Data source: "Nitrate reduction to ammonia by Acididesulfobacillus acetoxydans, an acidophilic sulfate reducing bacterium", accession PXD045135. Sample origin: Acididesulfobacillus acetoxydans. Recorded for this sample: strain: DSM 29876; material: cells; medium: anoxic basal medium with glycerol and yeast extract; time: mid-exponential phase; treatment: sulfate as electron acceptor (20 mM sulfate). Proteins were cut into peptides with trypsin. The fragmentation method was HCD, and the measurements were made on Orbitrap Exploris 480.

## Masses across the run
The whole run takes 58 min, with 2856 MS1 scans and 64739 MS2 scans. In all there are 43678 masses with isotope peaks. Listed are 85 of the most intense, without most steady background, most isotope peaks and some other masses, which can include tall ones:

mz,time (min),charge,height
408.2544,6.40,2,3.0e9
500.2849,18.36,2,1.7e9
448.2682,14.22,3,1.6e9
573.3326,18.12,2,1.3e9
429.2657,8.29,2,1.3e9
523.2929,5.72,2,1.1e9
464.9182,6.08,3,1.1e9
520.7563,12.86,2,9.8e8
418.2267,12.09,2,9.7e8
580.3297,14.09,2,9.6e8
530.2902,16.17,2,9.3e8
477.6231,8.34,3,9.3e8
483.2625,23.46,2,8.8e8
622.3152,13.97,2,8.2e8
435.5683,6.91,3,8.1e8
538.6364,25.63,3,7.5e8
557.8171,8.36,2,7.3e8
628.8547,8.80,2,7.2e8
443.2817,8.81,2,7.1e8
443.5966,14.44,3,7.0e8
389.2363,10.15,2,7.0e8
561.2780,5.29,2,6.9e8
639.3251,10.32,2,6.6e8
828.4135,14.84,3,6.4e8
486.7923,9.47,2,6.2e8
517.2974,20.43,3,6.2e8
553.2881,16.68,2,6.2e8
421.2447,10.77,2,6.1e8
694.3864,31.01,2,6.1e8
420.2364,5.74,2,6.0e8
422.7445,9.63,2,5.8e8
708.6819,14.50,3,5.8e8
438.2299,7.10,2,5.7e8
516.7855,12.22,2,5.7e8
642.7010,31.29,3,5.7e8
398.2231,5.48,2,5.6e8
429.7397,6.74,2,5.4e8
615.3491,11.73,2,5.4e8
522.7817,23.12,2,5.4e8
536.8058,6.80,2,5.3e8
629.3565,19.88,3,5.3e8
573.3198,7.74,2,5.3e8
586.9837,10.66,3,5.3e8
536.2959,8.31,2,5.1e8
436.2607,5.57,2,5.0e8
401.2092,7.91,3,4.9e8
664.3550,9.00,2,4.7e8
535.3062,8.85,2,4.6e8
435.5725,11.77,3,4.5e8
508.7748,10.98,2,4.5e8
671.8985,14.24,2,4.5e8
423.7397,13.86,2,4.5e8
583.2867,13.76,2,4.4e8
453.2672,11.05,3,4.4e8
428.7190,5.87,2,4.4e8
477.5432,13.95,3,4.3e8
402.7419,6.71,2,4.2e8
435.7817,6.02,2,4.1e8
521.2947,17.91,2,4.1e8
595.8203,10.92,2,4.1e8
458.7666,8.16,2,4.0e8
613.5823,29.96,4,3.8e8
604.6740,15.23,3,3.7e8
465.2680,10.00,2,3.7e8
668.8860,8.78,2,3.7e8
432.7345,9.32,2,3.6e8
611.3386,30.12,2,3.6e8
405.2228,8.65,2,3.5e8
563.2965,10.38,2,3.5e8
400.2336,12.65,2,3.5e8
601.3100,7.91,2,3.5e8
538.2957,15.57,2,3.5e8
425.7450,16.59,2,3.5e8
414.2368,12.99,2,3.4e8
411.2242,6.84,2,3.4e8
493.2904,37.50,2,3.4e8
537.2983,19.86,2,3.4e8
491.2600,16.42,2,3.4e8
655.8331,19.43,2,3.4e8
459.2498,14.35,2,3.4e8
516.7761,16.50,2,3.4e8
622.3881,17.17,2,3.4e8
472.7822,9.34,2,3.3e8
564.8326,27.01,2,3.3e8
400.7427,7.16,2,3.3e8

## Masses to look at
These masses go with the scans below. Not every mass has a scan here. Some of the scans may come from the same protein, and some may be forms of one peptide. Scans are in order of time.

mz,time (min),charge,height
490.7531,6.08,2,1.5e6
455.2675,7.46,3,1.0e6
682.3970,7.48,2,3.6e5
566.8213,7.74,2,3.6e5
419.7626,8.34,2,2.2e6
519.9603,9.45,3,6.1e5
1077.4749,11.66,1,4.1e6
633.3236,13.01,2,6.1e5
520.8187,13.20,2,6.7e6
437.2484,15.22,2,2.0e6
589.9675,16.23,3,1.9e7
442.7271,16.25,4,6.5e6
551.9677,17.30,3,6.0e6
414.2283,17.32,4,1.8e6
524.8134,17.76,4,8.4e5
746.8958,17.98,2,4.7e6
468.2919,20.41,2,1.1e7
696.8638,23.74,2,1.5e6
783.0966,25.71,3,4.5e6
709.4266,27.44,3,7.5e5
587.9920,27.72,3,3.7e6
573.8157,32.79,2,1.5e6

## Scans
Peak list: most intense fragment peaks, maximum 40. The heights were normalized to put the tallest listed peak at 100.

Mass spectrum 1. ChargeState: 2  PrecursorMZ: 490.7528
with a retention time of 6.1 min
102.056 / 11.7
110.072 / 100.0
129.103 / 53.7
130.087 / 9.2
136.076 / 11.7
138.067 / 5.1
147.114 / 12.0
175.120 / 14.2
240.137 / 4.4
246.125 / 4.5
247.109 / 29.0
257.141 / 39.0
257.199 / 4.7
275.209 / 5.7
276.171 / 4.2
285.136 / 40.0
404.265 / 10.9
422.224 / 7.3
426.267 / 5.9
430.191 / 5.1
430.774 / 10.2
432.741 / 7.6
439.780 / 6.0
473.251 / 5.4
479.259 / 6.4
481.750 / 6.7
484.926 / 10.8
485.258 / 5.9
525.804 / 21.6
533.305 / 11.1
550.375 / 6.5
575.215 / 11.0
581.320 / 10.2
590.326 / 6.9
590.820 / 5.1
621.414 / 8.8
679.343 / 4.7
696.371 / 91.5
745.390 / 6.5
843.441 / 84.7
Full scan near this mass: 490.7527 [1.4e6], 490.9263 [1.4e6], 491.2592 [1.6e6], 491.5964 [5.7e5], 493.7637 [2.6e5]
Sequences that fit:
* HFYEKTR, 0.99
Peak annotations: 110.07 is Imm-H; 696.37 is y5+; 843.44 is y6+; 285.14 is b2+; 257.14 is a2+; 175.12 is y1+; 136.08 is Imm-Y; 102.06 is Imm-E; 533.31 is y4+; 404.27 is y3+; 422.22 is y6++; 481.75 is prec-H2O++; 430.19 is b3-H2O+; 679.34 is y5-NH3+; 276.17 is y2+

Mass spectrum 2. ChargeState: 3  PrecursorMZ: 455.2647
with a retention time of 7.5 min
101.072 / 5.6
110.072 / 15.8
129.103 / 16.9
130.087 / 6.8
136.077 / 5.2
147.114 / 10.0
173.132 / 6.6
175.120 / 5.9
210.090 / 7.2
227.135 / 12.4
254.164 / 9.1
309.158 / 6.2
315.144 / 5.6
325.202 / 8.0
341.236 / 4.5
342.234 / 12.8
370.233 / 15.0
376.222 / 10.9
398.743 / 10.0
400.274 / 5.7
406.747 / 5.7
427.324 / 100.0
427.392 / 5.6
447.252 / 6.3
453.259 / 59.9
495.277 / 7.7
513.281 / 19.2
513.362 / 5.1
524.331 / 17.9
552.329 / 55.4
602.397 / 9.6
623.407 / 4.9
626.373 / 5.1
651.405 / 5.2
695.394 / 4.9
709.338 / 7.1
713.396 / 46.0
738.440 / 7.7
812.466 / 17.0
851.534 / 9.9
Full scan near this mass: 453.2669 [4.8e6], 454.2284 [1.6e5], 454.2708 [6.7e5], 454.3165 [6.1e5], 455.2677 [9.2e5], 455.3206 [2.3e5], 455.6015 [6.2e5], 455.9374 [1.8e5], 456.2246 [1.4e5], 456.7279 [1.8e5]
Sequences that fit:
* RPAQVVSIHTQK, 0.90
Peak annotations: 453.26 is b4+; 552.33 is b5+; 713.40 is y6+; 513.28 is y4+; 812.47 is y7+; 129.10 is y1-H2O+; 110.07 is Imm-H; 227.14 is b4++; 376.22 is y3+; 147.11 is y1+; 851.53 is b8+; 254.16 is b2+; 325.20 is b3+; 738.44 is b7+; 495.28 is y4-H2O+; 130.09 is y1-NH3+; 406.75 is y7++; 101.07 is Imm-Q; 651.41 is b6+; 626.37 is y5+; 695.39 is y6-H2O+; 623.41 is a6+

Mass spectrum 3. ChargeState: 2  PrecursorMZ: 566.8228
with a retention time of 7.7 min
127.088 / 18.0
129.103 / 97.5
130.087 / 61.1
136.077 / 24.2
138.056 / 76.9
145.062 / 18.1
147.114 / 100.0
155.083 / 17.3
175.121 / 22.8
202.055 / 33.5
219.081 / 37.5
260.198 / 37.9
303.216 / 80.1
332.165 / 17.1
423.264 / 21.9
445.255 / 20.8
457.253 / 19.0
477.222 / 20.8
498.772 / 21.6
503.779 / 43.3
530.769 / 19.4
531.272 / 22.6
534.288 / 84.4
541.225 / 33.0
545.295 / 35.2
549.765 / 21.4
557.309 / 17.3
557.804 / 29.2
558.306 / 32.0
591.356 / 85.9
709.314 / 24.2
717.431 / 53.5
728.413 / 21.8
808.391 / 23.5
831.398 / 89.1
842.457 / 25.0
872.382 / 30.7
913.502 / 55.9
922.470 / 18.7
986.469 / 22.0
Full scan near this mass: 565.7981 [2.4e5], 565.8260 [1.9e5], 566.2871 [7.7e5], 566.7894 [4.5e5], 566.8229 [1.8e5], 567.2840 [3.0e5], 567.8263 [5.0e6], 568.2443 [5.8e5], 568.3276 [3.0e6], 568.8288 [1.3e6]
Sequences that fit:
* SGASLGGKVTAGK, 0.90
Peak annotations: 147.11 is y1+; 129.10 is y1-H2O+; 130.09 is y1-NH3+; 717.43 is y8+; 558.31 is prec-NH3++; 557.80 is prec-H2O++; 145.06 is b2+

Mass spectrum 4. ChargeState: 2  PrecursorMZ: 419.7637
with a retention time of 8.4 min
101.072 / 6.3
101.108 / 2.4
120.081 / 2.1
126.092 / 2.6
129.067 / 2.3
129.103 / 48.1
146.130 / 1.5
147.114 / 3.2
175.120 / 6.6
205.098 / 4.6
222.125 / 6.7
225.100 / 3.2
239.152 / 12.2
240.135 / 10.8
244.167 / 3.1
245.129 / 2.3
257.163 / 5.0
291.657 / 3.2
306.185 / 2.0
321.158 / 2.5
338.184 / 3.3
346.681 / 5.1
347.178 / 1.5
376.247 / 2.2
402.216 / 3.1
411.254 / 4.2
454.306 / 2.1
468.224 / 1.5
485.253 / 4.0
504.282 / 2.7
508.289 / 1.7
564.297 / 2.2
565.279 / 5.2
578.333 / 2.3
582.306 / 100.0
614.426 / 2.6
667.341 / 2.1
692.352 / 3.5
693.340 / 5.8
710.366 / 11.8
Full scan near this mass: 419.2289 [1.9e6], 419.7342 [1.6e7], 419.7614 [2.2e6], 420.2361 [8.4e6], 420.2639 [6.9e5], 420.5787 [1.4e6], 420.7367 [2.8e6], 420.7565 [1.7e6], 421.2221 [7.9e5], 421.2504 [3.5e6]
Sequences that fit:
* SHAVLLAK, 0.90
Peak annotations: 129.10 is y1-H2O+; 411.25 is prec-NH3++; 225.10 is b2+; 147.11 is y1+; 614.43 is y6+; 101.11 is Imm-K; 376.25 is y7++; 508.29 is b5+

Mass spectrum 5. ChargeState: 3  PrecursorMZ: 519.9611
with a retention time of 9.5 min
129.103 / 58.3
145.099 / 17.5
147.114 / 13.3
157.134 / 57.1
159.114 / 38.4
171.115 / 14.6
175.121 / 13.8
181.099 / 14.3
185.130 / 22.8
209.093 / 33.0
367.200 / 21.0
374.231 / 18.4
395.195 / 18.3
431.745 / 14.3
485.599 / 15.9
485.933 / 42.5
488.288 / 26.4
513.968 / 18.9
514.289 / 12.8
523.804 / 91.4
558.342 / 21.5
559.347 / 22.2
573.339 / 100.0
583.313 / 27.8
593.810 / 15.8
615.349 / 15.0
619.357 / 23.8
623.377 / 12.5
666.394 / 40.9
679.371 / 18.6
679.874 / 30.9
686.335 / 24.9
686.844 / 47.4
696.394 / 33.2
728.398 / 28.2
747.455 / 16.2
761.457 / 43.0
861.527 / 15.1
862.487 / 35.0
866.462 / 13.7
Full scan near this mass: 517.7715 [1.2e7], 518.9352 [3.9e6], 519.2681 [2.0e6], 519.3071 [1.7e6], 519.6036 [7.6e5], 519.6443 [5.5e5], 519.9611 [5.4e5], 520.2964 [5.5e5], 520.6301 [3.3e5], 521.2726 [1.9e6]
Sequences that fit:
* EPSVVAIDKTTNKR, 0.99
Peak annotations: 573.34 is y10++; 523.80 is y9++; 157.13 is internal AI-CO; 666.39 is y12++; 862.49 is y7+; 696.39 is b7+; 209.09 is b2-H2O+; 583.31 is b6+; 488.29 is y8++; 619.36 is y5+; 185.13 is internal AI; 374.23 is y6++; 395.20 is b4-H2O+; 747.46 is y6+; 171.12 is internal VA; 431.75 is y7++; 175.12 is y1+; 514.29 is prec-NH3+++

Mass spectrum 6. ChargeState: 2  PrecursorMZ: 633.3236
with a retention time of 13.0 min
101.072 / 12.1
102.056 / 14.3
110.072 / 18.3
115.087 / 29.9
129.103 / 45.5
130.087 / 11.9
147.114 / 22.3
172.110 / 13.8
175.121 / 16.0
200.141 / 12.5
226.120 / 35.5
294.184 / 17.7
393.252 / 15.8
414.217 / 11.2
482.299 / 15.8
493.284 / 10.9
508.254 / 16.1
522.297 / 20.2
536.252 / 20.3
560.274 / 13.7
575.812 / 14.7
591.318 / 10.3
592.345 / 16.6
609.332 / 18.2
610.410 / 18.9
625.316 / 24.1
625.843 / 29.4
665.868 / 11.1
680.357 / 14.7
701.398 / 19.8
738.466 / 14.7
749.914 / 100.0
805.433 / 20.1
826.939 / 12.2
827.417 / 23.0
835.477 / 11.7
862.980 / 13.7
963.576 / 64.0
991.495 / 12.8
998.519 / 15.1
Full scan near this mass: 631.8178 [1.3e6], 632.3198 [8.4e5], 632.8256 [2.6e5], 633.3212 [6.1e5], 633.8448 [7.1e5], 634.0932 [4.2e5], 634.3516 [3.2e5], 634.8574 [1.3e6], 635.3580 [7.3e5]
Sequences that fit:
* DALSRHFYEK, 0.90
Peak annotations: 129.10 is y1-H2O+; 827.42 is b7+; 147.11 is y1+; 110.07 is Imm-H; 680.36 is b6+; 575.81 is y9++; 102.06 is Imm-E; 560.27 is b9++; 130.09 is y1-NH3+; 414.22 is b7++

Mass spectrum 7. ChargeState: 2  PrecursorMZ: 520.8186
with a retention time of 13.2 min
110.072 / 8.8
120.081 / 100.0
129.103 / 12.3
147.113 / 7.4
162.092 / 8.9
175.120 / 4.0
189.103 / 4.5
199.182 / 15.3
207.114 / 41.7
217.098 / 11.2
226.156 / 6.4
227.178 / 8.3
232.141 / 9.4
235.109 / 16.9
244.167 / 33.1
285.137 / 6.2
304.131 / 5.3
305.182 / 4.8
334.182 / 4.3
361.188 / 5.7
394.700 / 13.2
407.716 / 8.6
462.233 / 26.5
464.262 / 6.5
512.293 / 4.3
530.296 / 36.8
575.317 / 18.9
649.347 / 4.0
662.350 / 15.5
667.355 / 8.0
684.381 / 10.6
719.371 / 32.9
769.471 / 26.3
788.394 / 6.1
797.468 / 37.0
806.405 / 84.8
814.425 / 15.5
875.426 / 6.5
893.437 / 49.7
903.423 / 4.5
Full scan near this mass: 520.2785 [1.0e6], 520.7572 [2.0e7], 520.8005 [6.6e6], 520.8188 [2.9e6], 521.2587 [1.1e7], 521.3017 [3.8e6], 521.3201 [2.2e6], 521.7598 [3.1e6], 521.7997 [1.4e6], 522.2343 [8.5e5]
Sequences that fit:
* GRNLVSGLPK, 0.90
Peak annotations: 797.47 is b8+; 244.17 is y2+; 769.47 is a8+; 129.10 is y1-H2O+; 684.38 is b7+; 667.36 is b7-NH3+; 147.11 is y1+; 226.16 is y2-H2O+; 305.18 is b6-H2O++; 334.18 is b7-NH3++; 512.29 is prec-NH3++
Probably co-isolated: FSSGSLTEGR (2+, m/z 520.76): 175.12 is y1+; 232.14 is y2+; 235.11 is b2+; 462.23 is y4+; 575.32 is y5+; 662.35 is y6+; 719.37 is y7+; 806.41 is y8+; 893.44 is y9+

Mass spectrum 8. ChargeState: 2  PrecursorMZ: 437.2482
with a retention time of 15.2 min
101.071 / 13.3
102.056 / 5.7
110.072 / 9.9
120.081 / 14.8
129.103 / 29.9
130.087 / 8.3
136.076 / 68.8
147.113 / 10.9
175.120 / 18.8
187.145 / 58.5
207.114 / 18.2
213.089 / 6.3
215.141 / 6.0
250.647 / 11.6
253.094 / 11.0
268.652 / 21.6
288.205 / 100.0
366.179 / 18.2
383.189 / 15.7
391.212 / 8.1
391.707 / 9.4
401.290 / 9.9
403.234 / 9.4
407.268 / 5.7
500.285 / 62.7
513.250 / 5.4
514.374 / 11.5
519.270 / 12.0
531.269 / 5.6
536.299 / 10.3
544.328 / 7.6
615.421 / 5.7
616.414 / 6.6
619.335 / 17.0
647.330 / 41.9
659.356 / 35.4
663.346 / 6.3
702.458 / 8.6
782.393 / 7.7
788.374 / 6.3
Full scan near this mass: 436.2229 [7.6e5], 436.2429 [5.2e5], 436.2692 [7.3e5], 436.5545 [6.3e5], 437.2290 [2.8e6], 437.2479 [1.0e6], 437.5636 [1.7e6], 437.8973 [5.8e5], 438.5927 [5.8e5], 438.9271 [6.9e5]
Sequences that fit:
* TIDHLFK, 0.95
Peak annotations: 187.15 is a2+; 659.36 is y5+; 129.10 is y1-H2O+; 366.18 is internal IDH; 120.08 is Imm-F; 147.11 is y1+; 110.07 is Imm-H; 130.09 is y1-NH3+; 544.33 is y4+; 215.14 is b2+; 407.27 is y3+; 513.25 is internal DHLF
Probably co-isolated: SFRQQYPDLR (3+, m/z 437.23): 175.12 is y1+; 288.21 is y2+; 391.21 is b3+; 403.23 is y3+; 500.29 is y4+; 519.27 is b4+; 647.33 is b5+; 663.35 is y5+

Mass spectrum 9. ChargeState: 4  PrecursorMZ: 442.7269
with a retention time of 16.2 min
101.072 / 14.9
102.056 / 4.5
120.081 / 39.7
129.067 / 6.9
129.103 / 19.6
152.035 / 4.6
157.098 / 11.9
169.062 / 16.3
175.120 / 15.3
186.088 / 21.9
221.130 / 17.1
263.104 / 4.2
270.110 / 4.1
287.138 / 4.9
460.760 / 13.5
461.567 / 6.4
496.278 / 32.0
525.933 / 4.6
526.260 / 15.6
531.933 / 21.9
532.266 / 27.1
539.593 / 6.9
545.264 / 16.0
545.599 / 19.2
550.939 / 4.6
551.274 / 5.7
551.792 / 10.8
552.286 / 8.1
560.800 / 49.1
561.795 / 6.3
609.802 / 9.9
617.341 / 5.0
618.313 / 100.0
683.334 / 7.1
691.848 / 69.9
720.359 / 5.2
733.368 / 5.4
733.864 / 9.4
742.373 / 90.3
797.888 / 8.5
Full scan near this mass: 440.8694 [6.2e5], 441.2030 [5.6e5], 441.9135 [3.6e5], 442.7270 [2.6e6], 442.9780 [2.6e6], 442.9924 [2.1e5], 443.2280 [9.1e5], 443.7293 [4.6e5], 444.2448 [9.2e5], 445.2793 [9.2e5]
Sequences that fit:
* VGQTFDEAFRNAKER, 0.99
Peak annotations: 618.31 is y10++; 742.37 is y12++; 691.85 is y11++; 560.80 is y9++; 120.08 is Imm-F; 496.28 is y8++; 532.27 is b14+++ M+1; 186.09 is internal GQ; 531.93 is b14+++; 129.10 is a2+; 175.12 is y1+; 101.07 is Imm-Q; 460.76 is y7++; 157.10 is b2+; 551.79 is y9-H2O++; 609.80 is y10-NH3++; 733.86 is y12-NH3++; 797.89 is y13-NH3++; 552.29 is y9-NH3++; 683.33 is y11-NH3++; 461.57 is y11+++; 733.37 is y12-H2O++; 617.34 is y5+; 287.14 is y2-NH3+; 102.06 is Imm-E; 263.10 is internal FD

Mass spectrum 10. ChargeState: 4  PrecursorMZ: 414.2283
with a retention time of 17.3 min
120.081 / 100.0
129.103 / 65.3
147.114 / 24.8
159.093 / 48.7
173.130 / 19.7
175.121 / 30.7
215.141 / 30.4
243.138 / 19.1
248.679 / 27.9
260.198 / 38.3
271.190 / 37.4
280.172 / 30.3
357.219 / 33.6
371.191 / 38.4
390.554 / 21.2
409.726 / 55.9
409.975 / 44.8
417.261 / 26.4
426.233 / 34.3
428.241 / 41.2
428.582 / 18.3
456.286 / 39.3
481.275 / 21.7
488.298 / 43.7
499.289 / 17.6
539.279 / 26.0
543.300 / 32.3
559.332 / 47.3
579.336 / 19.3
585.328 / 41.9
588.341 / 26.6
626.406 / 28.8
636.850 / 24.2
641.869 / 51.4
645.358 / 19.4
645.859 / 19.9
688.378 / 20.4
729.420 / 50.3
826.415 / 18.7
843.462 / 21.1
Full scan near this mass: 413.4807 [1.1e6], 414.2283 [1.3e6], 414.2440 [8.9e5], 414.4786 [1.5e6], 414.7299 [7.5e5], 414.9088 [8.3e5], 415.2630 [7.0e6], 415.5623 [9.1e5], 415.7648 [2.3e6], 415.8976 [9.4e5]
Sequences that fit:
* QGWLERVPEAANRK, 0.99
Peak annotations: 129.10 is y1-H2O+; 409.73 is prec-H2O++++; 641.87 is y11++; 159.09 is Imm-W; 559.33 is y5+; 409.98 is prec-NH3++++; 488.30 is y4+; 585.33 is y10++; 426.23 is b7-H2O++; 215.14 is internal LE-CO; 280.17 is y5++; 417.26 is y3+; 539.28 is b9-H2O++; 147.11 is y1+; 390.55 is y10+++; 688.38 is y6+; 243.14 is internal LE
Probably co-isolated: IKDVIIENPEKDLK (4+, m/z 414.24): 260.20 is y2+; 357.22 is b3+; 456.29 is b4+; 729.42 is y6+; 843.46 is y7+

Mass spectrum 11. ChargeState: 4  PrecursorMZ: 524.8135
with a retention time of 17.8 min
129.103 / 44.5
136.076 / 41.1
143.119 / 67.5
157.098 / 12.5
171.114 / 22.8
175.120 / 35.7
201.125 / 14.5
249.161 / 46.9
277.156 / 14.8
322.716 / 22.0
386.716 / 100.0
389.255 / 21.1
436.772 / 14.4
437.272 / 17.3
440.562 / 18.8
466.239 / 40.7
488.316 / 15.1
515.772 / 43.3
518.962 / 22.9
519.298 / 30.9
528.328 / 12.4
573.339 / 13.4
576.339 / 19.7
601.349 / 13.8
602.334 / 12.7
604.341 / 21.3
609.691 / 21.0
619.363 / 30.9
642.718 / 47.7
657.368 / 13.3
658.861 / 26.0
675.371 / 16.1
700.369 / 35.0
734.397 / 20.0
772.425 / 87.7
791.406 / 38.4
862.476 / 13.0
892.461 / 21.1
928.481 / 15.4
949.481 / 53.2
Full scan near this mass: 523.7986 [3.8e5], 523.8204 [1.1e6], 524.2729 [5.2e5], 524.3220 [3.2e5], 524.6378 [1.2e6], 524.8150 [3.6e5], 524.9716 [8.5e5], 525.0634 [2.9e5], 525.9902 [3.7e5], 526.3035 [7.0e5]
Against scan 5, the neutral mass is about 538.36 Da heavier. Recurring here: scan 5's y1+, y5+, y7+ and y10++.
Sequences that fit:
* GIVLREPSVVAIDKTTNKR, 0.90
Peak annotations: 143.12 is a2+; 642.72 is y17+++; 175.12 is y1+; 619.36 is y5+; 171.11 is b2+; 609.69 is y16+++; 601.35 is y5-H2O+; 573.34 is y10++; 862.48 is y7+; 602.33 is y5-NH3+

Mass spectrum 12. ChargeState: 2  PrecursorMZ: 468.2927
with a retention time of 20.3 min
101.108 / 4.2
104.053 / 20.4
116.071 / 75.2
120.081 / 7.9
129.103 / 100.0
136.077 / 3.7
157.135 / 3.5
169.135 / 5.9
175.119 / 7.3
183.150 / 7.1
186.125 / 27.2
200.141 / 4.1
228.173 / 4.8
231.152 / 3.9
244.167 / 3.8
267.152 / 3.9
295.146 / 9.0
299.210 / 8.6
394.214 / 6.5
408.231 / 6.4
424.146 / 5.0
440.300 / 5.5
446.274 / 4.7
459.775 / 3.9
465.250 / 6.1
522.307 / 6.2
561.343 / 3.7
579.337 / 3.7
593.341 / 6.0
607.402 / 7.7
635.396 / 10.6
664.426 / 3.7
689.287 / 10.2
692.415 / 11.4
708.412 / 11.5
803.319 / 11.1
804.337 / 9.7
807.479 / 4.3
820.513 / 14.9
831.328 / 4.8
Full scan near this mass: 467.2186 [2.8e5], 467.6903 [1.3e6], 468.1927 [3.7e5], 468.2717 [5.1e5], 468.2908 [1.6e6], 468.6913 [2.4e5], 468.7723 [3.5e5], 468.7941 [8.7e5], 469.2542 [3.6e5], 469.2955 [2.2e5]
Sequences that fit:
* KVFFLGKP, 0.99
Peak annotations: 116.07 is y1+; 820.51 is b7+; 708.41 is y6+; 692.42 is b6+; 635.40 is b5+; 299.21 is internal LGK; 120.08 is Imm-F; 607.40 is a5+; 394.21 is internal VFF; 408.23 is internal FFL; 522.31 is b4+; 465.25 is internal FFLG; 228.17 is b2+; 807.48 is y7+; 101.11 is a1+; 459.78 is prec-NH3++; 244.17 is y2+; 561.34 is y5+; 664.43 is a6+

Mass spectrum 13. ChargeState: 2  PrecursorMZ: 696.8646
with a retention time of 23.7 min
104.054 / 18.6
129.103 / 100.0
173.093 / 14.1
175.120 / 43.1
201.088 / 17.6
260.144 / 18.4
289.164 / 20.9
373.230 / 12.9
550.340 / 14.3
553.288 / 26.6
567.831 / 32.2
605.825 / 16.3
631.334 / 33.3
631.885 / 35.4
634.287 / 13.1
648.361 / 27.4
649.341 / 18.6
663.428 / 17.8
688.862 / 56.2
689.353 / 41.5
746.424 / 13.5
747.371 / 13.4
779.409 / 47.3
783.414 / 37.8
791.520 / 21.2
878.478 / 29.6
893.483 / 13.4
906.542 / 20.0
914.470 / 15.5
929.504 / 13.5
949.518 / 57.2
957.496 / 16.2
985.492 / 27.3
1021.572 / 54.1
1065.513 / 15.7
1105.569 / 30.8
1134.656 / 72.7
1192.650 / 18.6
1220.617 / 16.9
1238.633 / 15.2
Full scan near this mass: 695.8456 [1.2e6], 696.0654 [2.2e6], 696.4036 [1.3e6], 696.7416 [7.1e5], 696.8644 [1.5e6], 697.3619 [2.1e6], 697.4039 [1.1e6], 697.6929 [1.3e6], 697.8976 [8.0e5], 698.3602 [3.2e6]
Sequences that fit:
* AEGSVAVYEQALR, 0.90
Peak annotations: 949.52 is y8+; 779.41 is y6+; 175.12 is y1+; 878.48 is y7+; 201.09 is b2+; 173.09 is a2+
Probably co-isolated: MKLDDKLYLVR (2+, m/z 697.40): 260.14 is b2+; 373.23 is b3+; 550.34 is y4+; 791.52 is y6+; 906.54 is y7+; 1021.57 is y8+; 1134.66 is y9+

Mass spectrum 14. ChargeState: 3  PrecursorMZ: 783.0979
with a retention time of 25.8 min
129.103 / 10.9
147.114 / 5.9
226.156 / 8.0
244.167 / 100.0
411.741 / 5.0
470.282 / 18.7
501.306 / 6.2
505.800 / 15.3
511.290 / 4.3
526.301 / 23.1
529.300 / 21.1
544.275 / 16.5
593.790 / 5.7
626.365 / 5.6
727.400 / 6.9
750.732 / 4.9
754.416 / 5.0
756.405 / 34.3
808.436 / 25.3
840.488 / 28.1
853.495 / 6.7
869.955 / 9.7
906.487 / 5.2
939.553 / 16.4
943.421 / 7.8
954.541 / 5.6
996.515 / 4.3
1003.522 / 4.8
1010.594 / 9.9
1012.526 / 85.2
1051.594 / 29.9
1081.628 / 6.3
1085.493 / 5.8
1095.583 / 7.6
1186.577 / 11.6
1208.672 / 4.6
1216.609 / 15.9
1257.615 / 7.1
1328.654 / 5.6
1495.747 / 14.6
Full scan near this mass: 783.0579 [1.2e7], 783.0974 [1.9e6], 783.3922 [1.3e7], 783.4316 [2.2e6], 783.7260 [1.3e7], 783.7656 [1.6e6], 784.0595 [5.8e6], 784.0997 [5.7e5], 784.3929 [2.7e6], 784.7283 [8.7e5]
Sequences that fit:
* RVEIQPGDTVIISANPIPGNEK, 0.90
Peak annotations: 544.28 is y5+; 129.10 is y1-H2O+; 1095.58 is b10+; 147.11 is y1+; 626.37 is b5+; 754.42 is y7+; 1208.67 is b11+; 996.52 is b9+

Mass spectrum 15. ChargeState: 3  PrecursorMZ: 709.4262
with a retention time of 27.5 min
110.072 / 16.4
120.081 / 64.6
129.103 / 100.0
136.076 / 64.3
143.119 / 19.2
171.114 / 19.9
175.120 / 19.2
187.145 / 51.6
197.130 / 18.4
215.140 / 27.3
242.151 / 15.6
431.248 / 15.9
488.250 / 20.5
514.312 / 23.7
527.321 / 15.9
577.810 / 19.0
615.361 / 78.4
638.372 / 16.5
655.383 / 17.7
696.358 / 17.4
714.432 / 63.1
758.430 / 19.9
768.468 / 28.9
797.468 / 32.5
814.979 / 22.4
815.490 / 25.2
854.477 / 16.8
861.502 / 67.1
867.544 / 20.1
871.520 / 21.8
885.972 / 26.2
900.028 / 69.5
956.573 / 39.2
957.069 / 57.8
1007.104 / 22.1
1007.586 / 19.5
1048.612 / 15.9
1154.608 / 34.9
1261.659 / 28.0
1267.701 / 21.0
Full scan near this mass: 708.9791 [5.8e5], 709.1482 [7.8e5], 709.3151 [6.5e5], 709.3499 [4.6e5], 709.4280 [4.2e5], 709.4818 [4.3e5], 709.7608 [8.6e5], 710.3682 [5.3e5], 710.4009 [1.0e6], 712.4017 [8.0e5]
Sequences that fit:
* LTLGLIQSKLKESNLNNIK, 0.90
Peak annotations: 129.10 is y1-H2O+; 900.03 is y16++; 957.07 is y17++ M+1; 187.15 is a2+; 956.57 is y17++; 215.14 is b2+; 814.98 is y14++; 1007.10 is y18++; 871.52 is y15++; 758.43 is y13++; 197.13 is b2-H2O+
Probably co-isolated: LGDKIQLVGDDLFVTNPKR (3+, m/z 710.07): 171.11 is b2+; 175.12 is y1+; 514.31 is y4+; 527.32 is b5+; 615.36 is y5+; 655.38 is b6+; 714.43 is y6+; 768.47 is b7+; 861.50 is y7+; 1154.61 is b11+; 1261.66 is y11+; 1267.70 is b12+

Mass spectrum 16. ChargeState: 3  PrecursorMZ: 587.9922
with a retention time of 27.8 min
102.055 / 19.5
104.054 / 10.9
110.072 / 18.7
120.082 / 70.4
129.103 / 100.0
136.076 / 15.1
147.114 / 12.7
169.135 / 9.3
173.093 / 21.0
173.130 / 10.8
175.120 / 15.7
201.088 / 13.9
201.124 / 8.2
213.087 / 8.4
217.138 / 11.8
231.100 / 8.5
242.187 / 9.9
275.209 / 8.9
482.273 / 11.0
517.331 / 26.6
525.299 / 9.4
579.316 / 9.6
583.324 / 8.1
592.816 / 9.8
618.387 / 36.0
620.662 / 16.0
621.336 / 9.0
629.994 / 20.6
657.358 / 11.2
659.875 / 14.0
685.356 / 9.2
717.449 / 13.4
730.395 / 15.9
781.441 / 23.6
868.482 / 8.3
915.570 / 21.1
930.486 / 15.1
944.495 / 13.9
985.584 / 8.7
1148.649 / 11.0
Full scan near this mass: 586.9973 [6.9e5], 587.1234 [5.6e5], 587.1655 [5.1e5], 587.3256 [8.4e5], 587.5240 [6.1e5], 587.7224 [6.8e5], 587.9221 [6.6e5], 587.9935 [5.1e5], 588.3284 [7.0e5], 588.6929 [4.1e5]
Sequences that fit:
* AEGSVAVYEQALRQIK, 0.90
Peak annotations: 129.10 is y1-H2O+; 781.44 is y14++; 173.09 is a2+; 102.06 is Imm-E; 136.08 is Imm-Y; 659.88 is y11++; 201.09 is b2+; 147.11 is y1+; 1148.65 is y9+; 242.19 is y2-H2O+; 985.58 is y8+

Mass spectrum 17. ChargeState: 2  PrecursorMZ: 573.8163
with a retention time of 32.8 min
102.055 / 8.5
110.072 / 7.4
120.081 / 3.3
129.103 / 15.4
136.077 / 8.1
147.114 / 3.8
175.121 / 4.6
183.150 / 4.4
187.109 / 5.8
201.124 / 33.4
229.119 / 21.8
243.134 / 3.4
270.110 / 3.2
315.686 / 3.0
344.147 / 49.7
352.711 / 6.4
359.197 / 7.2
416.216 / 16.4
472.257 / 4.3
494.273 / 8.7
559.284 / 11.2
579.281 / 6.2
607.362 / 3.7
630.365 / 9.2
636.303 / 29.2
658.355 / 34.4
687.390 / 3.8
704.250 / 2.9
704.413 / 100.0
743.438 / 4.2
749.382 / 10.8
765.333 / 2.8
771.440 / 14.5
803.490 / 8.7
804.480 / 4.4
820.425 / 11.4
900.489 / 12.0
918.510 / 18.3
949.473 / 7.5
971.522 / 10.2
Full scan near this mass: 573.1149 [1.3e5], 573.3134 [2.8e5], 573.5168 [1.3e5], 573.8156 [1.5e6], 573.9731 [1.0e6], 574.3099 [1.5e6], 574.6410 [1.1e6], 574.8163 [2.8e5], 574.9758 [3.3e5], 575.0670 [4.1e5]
Sequences that fit:
* DLDVPIFATR, 0.99
Peak annotations: 704.41 is y6+; 344.15 is b3+; 201.12 is a2+; 229.12 is b2+; 918.51 is y8+; 900.49 is y8-H2O+; 494.27 is y4+; 803.49 is y7+; 352.71 is y6++; 175.12 is y1+; 687.39 is y6-NH3+; 607.36 is y5+; 120.08 is Imm-F
Probably co-isolated: SRLDSVIEALGYGPDK (3+, m/z 573.97): 147.11 is y1+; 359.20 is y3+; 416.22 is y4+; 472.26 is b4+; 559.28 is b5+; 579.28 is y5+; 636.30 is y6+; 658.36 is b6+; 749.38 is y7+; 771.44 is b7+; 820.43 is y8+; 949.47 is y9+; 971.52 is b9+

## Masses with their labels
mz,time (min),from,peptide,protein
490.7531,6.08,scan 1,HFYEKTR,rnj
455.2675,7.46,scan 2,RPAQVVSIHTQK,sepF
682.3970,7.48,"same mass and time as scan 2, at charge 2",RPAQVVSIHTQK,sepF
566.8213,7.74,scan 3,SGASLGGKVTAGK,rnj
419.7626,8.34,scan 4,SHAVLLAK,Transcriptional regulator Spx (A0A8S0W3U7)
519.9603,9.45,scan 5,EPSVVAIDKTTNKR,mreB
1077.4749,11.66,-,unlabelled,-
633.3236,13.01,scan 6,DALSRHFYEK,rnj
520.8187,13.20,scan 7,GRNLVSGLPK,mreB
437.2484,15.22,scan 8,TIDHLFK,rnj
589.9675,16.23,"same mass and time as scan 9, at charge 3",VGQTFDEAFRNAKER,rnj
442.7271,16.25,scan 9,VGQTFDEAFRNAKER,rnj
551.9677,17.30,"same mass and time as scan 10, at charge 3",QGWLERVPEAANRK,Transcriptional regulator Spx (A0A8S0W3U7)
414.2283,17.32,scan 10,QGWLERVPEAANRK,Transcriptional regulator Spx (A0A8S0W3U7)
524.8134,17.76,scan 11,GIVLREPSVVAIDKTTNKR,mreB
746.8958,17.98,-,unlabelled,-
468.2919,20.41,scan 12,KVFFLGKP,Uncharacterized protein (A0A8S0WKQ0)
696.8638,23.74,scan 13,AEGSVAVYEQALR,Uncharacterized protein (A0A8S0WKQ0)
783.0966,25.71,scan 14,RVEIQPGDTVIISANPIPGNEK,rnj
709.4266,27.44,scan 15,LTLGLIQSKLKESNLNNIK,rnj
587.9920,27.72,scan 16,AEGSVAVYEQALRQIK,Uncharacterized protein (A0A8S0WKQ0)
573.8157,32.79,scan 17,DLDVPIFATR,rnj

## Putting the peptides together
- Scans 1, 3, 6, 8, 9, 14, 15 and 17: 8 peptides of Ribonuclease J (rnj, A0A8S0W4M4). These scans cover residues 87-115, 209-223, 316-337, 342-348, 425-437 and 530-541 of its 554 residues.
- Scans 4 and 10: 2 peptides of Transcriptional regulator Spx (DEACI_2614, A0A8S0W3U7). These scans cover residues 159-166 and 337-350 of its 355 residues.
- Scans 5, 7 and 11: 3 peptides of Cell shape-determining protein MreB (mreB, A0A8S0W6C3). These scans cover residues 44-62 and 250-259 of its 350 residues.
- Scans 12, 13 and 16: 3 peptides of Uncharacterized protein (DEACI_0150, A0A8S0WKQ0). These scans cover residues 2-17 and 207-214 of its 214 residues.